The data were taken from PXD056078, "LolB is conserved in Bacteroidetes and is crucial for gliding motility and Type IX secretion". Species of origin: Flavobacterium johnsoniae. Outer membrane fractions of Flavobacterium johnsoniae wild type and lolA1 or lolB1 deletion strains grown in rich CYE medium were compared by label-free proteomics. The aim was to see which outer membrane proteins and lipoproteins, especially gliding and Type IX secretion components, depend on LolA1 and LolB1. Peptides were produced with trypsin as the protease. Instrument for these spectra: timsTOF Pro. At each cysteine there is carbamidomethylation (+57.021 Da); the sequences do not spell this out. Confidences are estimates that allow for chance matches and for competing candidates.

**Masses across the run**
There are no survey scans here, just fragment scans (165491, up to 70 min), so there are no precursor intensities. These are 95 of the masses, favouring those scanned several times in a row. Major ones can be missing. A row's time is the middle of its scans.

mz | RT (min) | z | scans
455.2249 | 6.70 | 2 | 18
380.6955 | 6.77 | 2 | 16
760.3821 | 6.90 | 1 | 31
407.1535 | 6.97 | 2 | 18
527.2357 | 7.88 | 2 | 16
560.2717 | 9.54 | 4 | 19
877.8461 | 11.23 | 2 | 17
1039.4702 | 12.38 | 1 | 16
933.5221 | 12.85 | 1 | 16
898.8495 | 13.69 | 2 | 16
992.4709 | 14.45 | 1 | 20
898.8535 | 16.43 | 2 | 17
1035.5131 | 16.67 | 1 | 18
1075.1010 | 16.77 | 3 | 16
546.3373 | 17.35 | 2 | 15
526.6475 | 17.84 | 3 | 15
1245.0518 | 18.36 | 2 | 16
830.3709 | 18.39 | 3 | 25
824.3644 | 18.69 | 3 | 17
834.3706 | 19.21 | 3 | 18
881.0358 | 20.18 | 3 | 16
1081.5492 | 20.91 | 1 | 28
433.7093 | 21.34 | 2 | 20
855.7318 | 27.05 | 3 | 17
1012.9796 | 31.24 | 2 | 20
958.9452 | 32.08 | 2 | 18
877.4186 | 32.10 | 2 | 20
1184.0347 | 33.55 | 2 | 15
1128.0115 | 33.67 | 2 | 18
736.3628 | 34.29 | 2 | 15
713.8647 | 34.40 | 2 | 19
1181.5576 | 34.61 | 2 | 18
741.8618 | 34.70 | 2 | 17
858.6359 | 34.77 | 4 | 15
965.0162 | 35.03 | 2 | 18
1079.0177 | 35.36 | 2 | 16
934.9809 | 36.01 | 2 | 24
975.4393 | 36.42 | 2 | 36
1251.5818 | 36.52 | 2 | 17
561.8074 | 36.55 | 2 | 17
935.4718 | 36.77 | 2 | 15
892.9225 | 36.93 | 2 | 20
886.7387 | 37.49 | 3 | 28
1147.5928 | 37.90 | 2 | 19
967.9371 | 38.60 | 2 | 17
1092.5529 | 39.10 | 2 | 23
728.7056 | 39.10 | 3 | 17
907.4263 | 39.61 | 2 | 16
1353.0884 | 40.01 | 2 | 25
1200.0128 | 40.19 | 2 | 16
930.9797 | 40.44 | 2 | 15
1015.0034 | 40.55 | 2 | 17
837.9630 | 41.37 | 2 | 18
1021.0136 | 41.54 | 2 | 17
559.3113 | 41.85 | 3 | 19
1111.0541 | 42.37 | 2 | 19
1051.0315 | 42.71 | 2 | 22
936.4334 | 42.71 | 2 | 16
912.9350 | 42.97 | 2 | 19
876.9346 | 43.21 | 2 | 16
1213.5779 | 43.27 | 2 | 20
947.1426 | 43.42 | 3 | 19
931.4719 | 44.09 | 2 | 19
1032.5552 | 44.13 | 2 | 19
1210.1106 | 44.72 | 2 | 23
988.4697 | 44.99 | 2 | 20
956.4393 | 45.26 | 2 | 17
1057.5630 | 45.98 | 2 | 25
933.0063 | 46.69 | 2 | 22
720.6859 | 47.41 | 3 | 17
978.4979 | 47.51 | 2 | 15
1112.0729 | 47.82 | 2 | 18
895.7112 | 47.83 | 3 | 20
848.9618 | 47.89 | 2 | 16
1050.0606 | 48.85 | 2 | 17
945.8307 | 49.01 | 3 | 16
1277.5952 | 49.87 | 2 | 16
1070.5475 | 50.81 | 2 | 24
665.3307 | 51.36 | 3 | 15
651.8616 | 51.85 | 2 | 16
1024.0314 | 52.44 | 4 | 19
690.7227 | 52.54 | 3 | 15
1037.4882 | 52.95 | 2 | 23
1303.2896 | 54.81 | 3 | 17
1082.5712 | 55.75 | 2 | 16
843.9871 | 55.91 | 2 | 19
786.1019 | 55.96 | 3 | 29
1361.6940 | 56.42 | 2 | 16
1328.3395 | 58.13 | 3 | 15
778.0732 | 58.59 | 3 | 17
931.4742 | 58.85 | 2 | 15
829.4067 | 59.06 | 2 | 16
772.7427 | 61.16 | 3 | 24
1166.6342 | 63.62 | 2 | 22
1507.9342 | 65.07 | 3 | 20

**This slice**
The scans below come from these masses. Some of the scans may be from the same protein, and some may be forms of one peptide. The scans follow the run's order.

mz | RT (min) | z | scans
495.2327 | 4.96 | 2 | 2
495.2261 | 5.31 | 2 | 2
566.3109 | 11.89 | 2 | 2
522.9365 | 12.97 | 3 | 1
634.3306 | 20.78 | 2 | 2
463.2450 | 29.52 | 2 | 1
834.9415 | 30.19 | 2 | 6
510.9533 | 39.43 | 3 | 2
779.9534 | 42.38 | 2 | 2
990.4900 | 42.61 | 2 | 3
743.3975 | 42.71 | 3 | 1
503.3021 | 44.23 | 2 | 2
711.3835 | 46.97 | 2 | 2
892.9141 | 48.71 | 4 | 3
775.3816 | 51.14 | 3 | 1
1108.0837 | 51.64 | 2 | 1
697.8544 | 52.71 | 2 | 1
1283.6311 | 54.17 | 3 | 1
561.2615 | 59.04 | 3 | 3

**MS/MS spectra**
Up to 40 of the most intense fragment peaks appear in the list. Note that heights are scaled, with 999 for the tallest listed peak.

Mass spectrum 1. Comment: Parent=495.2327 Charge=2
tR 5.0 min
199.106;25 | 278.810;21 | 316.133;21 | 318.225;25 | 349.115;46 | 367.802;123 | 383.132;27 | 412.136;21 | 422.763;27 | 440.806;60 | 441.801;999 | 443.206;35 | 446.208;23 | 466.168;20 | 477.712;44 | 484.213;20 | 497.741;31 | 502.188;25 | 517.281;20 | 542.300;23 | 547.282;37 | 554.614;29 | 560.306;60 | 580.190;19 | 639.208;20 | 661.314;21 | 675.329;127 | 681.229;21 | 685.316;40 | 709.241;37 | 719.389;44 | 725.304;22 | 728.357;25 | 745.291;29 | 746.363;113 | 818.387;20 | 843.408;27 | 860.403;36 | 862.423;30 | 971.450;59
Likeliest peptide: ENADENAVK - confident
Peak annotations:
y5 560.306
y6 +D 675.329
y7 +A 746.363
y8 +N 860.403
y5-H2O 542.300
y7-H2O 728.357

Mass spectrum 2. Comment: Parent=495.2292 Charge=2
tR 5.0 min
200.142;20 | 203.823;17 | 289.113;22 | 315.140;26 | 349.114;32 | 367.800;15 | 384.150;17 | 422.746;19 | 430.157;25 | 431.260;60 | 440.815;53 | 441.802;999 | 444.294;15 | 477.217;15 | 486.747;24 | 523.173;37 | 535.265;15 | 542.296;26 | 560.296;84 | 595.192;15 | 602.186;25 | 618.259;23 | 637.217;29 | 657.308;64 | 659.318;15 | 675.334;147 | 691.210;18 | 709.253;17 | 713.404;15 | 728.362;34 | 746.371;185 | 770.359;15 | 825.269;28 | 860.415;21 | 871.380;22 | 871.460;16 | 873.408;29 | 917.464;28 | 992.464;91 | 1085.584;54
The same precursor as scan 1 and at about the same time. Shared peaks include scan 1's y5, y6, y7 and y8.
Likeliest peptide: ENADENAVK - confident
Peak annotations:
y4 431.260
y5 +E 560.296
y6 +D 675.334
y7 +A 746.371
y8 +N 860.415
b4 430.157
y5-H2O 542.296
y7-H2O 728.362

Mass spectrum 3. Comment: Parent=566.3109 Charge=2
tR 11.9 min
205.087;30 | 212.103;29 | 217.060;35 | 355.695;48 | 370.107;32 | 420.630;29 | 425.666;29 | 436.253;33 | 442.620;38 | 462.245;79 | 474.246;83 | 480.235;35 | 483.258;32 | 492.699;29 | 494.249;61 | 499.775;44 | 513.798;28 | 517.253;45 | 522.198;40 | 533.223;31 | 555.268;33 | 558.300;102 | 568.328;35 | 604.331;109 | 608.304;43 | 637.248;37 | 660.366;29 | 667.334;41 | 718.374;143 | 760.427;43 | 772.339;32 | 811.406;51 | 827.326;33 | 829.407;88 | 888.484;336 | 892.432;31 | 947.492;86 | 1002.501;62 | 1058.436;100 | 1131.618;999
Likeliest peptide: DKQHVTYLK - probable
Peak annotations:
y6 760.427
y7 +Q 888.484
b5 608.304
prec 1131.618

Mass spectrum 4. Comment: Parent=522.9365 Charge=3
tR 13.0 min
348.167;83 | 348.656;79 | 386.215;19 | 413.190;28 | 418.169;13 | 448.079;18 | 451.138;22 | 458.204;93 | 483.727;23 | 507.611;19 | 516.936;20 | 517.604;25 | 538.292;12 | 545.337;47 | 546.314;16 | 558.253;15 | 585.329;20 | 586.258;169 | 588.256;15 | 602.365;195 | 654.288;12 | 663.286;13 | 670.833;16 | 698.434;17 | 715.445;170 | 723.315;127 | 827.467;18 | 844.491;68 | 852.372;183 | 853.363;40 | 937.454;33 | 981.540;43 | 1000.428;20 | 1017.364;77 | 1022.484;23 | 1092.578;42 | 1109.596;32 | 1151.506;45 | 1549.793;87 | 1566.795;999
Likeliest peptide: ARDDQHELGELKR - confident
Peak annotations:
y4 545.337
y5 +G 602.365
y6 +L 715.445
y7 +E 844.491
y8 +H 981.540
y9 +Q 1109.596
b4 458.204
b5 +Q 586.258
b6 +H 723.315
b7 +E 852.372
b9 +LG 1022.484
b10 +E 1151.506
y5-NH3 585.329
y7-NH3 827.467
y9-NH3 1092.578
b7-NH3++ 418.169
prec-H2O+++ 516.936
prec 1566.795

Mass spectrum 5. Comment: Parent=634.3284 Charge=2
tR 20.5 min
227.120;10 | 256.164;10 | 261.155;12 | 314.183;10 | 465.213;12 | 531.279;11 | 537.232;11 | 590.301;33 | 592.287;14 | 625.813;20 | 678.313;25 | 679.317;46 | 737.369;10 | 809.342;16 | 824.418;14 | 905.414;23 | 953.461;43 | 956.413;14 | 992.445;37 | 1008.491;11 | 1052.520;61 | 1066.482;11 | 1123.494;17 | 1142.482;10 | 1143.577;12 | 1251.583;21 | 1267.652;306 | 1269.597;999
Likeliest peptide: SKVESFSIENK - probable
Peak annotations:
y2 +NK 261.155
y6 737.369
y7 +S 824.418
y8 +E 953.461
y9 +V 1052.520
b5 531.279
prec-NH3++ 625.813
prec 1267.652
Probable second peptide in the scan: KGQFMSPESMK/2 at m/z 635.30, with b3 314.183, b5 592.287, y6 678.313, b8 905.414, b9 992.445, b10 1123.494

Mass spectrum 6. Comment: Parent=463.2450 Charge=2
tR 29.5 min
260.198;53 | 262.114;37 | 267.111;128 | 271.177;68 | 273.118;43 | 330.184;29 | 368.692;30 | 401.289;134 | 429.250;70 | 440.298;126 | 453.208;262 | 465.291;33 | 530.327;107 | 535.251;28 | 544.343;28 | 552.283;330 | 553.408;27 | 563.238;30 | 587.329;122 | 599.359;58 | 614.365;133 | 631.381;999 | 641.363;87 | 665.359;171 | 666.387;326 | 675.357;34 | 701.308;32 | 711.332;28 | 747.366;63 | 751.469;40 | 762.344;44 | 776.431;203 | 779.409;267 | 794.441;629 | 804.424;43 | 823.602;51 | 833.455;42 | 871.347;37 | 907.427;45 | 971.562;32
Likeliest peptide: MYTEILR - confident
Peak annotations:
y3 +ILR 401.289
y4 +E 530.327
y5 +T 631.381
y6 +Y 794.441
y2-NH3 271.177
y6-H2O 776.431
a2 267.111

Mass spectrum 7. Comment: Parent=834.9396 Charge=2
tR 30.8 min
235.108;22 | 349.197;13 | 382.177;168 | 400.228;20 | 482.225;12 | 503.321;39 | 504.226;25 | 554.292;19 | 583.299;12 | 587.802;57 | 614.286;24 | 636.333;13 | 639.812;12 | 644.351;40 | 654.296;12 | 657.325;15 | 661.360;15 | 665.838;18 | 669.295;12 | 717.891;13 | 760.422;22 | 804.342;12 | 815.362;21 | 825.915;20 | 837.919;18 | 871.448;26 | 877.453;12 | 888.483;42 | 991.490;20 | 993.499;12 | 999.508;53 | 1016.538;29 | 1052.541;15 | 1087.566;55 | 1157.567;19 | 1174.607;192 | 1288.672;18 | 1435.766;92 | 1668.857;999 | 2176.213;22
Likeliest peptide: SFFISAQQEQDLKK - confident
Peak annotations:
y4 503.321
y6 +EQ 760.422
y7 +Q 888.483
y8 +Q 1016.538
y9 +A 1087.566
y10 +S 1174.607
y10++ 587.802
y11++ +I 644.351
y12++ +F 717.891
b2 +SF 235.108
b3 +F 382.177
y7-NH3 871.448
y8-NH3 999.508
prec 1668.857

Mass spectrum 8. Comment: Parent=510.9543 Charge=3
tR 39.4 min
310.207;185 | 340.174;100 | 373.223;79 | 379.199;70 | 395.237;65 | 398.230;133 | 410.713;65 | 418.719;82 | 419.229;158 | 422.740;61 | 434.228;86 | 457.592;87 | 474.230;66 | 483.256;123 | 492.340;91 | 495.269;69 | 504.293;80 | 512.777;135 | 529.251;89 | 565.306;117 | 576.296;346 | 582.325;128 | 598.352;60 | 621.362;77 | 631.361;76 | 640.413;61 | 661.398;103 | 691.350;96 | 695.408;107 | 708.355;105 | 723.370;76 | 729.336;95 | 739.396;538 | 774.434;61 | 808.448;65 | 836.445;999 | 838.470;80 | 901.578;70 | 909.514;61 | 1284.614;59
Likeliest peptide: NASPIVLPPLMHNK - probable
Peak annotations:
y4 529.251
y6 +PL 739.396
y7 +P 836.445
b5 483.256
b6 +V 582.325
b7 +L 695.408
y11-NH3++ 621.362
internal PPLMH 576.296

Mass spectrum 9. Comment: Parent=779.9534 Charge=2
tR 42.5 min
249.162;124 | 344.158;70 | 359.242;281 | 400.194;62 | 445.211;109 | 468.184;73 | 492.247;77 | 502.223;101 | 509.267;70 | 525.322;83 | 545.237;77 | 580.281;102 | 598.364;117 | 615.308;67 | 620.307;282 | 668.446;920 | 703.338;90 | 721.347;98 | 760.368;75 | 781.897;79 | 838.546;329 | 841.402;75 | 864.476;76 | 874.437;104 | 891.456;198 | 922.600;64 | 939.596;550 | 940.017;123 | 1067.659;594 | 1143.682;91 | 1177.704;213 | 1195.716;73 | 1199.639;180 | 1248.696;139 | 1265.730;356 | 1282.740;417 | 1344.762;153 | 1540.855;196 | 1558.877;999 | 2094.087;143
Likeliest peptide: YISQQTGLPLVIAR - confident
Peak annotations:
y3 +IAR 359.242
y6 +PLV 668.446
y8 +GL 838.546
y9 +T 939.596
y10 +Q 1067.659
y11 +Q 1195.716
y11++ 598.364
y12 +S 1282.740
b4 492.247
b5 +Q 620.307
b6 +T 721.347
b8 +GL 891.456
y10-H2O++ 525.322
y11-H2O 1177.704
y12-NH3 1265.730
b6-H2O 703.338
b7-H2O 760.368
b8-NH3 874.437
a2 249.162
internal SQQ 344.158

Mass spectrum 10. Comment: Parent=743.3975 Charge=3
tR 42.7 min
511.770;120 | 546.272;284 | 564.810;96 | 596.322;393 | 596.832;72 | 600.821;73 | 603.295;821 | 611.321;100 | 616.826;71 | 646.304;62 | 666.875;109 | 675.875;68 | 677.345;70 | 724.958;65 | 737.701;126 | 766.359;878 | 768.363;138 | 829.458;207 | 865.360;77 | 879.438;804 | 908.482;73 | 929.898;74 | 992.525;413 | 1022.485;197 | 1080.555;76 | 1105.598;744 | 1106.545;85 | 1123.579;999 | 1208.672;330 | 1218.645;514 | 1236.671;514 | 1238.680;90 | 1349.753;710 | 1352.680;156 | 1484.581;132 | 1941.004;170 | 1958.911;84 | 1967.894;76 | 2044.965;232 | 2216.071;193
Likeliest peptide: LIGHGIETSNTLLLYGMPGGGK - probable
Peak annotations:
y6 546.272
y7 +G 603.295
y8 +Y 766.359
y9 +L 879.438
y10 +L 992.525
y11 +L 1105.598
b9 908.482
b10++ +N 511.770
b11 +T 1123.579
b12 +L 1236.671
b13 +L 1349.753
b11-NH3 1106.545
b12-H2O 1218.645
a12 1208.672

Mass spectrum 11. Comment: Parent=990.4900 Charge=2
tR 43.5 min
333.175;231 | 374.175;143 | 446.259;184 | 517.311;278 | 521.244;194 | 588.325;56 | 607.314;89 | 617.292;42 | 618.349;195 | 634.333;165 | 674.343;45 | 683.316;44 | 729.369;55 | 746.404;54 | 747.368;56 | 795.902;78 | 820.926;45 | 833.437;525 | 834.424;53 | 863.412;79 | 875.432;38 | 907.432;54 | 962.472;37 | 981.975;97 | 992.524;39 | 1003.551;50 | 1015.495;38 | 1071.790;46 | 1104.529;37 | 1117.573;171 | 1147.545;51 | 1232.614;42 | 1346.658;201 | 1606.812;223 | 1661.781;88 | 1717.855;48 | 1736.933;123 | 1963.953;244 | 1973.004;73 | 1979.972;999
Likeliest peptide: MIEFLNDNGISQTAIADK - confident
Peak annotations:
y3 +ADK 333.175
y4 +I 446.259
y6 +TA 618.349
y7 +Q 746.404
y8 +S 833.437
y10 +GI 1003.551
y11 +N 1117.573
y12 +D 1232.614
y13 +N 1346.658
y15 +FL 1606.812
b3 +MIE 374.175
b4 +F 521.244
b5 +L 634.333
b10 1147.545
y7-NH3 729.369
y16-H2O 1717.855
prec-NH3++ 981.975
prec 1979.972

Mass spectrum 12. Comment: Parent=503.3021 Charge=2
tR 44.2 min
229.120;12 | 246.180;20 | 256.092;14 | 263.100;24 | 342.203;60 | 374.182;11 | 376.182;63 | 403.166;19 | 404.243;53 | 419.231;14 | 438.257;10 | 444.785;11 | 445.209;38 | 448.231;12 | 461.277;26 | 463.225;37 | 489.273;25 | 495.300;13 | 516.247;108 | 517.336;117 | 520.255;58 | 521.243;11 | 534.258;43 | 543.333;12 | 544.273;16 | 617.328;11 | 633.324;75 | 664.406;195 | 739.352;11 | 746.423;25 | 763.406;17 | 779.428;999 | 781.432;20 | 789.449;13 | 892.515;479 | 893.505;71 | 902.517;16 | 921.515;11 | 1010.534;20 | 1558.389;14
Likeliest peptide: ILDFISAVK - confident
Peak annotations:
y2 +VK 246.180
y4 +SA 404.243
y5 +I 517.336
y6 +F 664.406
y7 +D 779.428
y8 +L 892.515
b3 +ILD 342.203
b4 +F 489.273
a4 461.277
internal LD 229.120
internal FISA 419.231

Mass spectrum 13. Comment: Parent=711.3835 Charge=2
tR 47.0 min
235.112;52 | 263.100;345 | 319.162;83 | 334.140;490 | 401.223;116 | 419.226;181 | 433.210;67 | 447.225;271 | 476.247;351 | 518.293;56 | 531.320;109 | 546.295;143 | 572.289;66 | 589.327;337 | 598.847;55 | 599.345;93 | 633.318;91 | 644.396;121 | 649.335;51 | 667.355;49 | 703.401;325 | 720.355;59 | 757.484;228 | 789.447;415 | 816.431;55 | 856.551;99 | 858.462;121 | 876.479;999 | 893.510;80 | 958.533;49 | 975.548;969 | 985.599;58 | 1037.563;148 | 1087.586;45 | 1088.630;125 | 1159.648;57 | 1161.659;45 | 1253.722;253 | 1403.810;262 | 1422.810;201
Likeliest peptide: FDAIVSSLLGNTGK - confident
Peak annotations:
y4 419.226
y5 +G 476.247
y6 +L 589.327
y8 +SL 789.447
y9 +S 876.479
y10 +V 975.548
y11 +I 1088.630
b2 +FD 263.100
b3 +A 334.140
b4 +I 447.225
b5 +V 546.295
b6 +S 633.318
b7 +S 720.355
y9-H2O 858.462
y10-NH3 958.533
a2 235.112

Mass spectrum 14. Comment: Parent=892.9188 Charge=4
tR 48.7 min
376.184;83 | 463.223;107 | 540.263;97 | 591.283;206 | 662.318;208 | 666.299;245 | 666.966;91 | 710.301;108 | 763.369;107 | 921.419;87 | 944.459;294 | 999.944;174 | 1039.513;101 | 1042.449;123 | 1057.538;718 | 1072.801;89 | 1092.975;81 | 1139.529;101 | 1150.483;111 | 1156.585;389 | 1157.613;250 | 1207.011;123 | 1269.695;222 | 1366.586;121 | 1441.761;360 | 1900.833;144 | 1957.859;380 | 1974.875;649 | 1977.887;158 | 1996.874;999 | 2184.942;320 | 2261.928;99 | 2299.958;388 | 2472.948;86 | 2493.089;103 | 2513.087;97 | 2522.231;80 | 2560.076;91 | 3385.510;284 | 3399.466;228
Likeliest peptide: no reliable match

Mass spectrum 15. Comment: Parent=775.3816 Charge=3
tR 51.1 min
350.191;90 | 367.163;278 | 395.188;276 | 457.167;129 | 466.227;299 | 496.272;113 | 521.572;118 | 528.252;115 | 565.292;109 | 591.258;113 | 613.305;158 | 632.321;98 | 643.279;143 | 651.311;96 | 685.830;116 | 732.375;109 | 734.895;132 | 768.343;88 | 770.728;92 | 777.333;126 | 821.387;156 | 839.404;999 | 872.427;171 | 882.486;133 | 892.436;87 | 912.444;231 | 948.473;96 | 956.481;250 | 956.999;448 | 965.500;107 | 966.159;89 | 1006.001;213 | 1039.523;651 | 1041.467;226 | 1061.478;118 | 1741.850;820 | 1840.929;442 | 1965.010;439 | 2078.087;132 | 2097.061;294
Likeliest peptide: EPSVAVTMDELLTVPVDHESR - probable
Peak annotations:
y4 528.252
y5 +D 643.279
y7 +PV 839.404
y9 +TV 1039.523
y15 1741.850
y16 +V 1840.929
y17++ +A 956.481
y18++ +V 1006.001
y20+++ +PS 732.375
y7-H2O 821.387
y16-NH3++ 912.444
b4-H2O 395.188
b5-H2O 466.227
b6-H2O 565.292
b10-H2O 1041.467

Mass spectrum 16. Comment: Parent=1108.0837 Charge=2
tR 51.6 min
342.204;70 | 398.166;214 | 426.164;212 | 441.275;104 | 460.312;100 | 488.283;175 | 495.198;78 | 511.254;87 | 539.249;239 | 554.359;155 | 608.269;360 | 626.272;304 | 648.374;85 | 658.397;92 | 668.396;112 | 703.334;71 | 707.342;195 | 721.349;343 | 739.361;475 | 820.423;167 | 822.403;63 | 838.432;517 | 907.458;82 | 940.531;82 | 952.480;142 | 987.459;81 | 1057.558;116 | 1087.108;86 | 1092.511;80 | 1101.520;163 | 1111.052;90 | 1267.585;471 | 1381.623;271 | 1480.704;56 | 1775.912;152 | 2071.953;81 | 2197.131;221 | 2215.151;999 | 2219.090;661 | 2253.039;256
Likeliest peptide: DLLVLNPYGESENIGINLNK - probable
Peak annotations:
y4 488.283
y6 +GI 658.397
b3 +DLL 342.204
b4 +V 441.275
b5 +L 554.359
b6 +N 668.396
y15-H2O++ 822.403

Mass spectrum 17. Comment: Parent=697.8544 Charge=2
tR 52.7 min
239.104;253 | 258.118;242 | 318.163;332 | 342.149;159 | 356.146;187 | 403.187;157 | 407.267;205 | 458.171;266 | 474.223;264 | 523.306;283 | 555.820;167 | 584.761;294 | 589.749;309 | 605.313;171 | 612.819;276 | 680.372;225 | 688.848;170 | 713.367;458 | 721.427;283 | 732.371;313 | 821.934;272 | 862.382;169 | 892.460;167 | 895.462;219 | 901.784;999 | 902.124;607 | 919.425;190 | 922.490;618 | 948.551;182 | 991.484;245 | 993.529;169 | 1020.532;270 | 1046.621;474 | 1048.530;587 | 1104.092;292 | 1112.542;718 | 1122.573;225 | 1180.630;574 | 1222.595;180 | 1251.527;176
Likeliest peptide: TATEAGLFYFFK - probable
Peak annotations:
y10 1222.595
b4 403.187
b5 +A 474.223
prec-H2O++ 688.848

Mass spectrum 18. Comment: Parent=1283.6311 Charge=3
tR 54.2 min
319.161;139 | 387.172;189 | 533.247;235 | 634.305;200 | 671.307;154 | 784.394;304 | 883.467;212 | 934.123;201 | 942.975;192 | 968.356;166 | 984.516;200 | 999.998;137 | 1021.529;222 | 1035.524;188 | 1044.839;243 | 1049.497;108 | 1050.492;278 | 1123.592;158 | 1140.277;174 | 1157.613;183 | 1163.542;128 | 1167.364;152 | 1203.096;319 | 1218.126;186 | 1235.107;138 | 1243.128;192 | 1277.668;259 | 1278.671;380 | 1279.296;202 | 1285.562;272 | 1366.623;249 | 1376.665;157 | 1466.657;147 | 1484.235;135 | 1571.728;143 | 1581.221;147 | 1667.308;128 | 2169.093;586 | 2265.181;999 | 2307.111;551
Likeliest peptide: unknown

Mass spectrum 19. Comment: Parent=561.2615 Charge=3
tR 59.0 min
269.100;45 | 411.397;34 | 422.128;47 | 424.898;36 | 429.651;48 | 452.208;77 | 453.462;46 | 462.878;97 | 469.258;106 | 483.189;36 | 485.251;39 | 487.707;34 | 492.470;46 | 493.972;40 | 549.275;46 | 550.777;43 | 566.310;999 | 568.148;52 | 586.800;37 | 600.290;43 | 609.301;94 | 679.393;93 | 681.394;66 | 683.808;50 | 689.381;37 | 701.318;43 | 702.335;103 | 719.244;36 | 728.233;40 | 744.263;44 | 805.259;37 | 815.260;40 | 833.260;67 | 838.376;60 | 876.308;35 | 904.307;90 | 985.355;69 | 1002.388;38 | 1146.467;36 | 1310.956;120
Likeliest peptide: no peptide assigned

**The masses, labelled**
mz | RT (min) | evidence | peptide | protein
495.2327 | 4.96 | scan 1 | ENADENAVK | Lipoprotein-releasing system permease protein (A0A1M5HIH5)
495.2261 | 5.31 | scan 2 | ENADENAVK | Lipoprotein-releasing system permease protein (A0A1M5HIH5)
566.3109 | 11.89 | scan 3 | DKQHVTYLK | Lipoprotein-releasing system permease protein (A0A1M5HIH5)
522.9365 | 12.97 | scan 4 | ARDDQHELGELKR | AAA ATPase, central domain protein (A5FFF0)
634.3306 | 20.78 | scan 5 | SKVESFSIENK | Uncharacterized protein (A5FJZ9)
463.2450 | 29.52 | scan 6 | MYTEILR | AAA ATPase, central domain protein (A5FFF0)
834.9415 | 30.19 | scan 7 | SFFISAQQEQDLKK | Lipoprotein-releasing system permease protein (A0A1M5HIH5)
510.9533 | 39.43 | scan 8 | NASPIVLPPLMHNK | AAA ATPase, central domain protein (A5FFF0)
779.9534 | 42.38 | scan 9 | YISQQTGLPLVIAR | AAA ATPase, central domain protein (A5FFF0)
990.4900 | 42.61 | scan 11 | MIEFLNDNGISQTAIADK | AAA ATPase, central domain protein (A5FFF0)
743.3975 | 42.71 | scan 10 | LIGHGIETSNTLLLYGMPGGGK | AAA ATPase, central domain protein (A5FFF0)
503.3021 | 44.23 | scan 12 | ILDFISAVK | AAA ATPase, central domain protein (A5FFF0)
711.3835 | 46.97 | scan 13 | FDAIVSSLLGNTGK | AAA ATPase, central domain protein (A5FFF0)
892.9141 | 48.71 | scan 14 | no label | -
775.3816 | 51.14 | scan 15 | EPSVAVTMDELLTVPVDHESR | AAA ATPase, central domain protein (A5FFF0)
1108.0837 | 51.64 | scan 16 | DLLVLNPYGESENIGINLNK | Uncharacterized protein (A5FJZ9)
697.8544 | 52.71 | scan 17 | TATEAGLFYFFK | Uncharacterized protein (A5FJZ9)
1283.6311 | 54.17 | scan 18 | no label | -
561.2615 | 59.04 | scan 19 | no label | -

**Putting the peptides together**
- Scans 1, 2, 3 and 7: 3 peptides of Lipoprotein-releasing system permease protein (SAMN05444388_101876, A0A1M5HIH5). These scans cover residues 44-57, 78-86 and 204-212 of its 370 residues.
- Scans 4, 6, 8, 9, 10, 11, 12, 13 and 15: 9 peptides of AAA ATPase, central domain protein (Fjoh_3059, A5FFF0). These scans cover residues 1-7, 51-71, 83-105, 110-131, 137-164, 191-203 and 332-349 of its 363 residues.
- Scans 5, 16 and 17: 3 peptides of Uncharacterized protein (Fjoh_1439, A5FJZ9). These scans cover residues 51-81 and 123-134 of its 202 residues.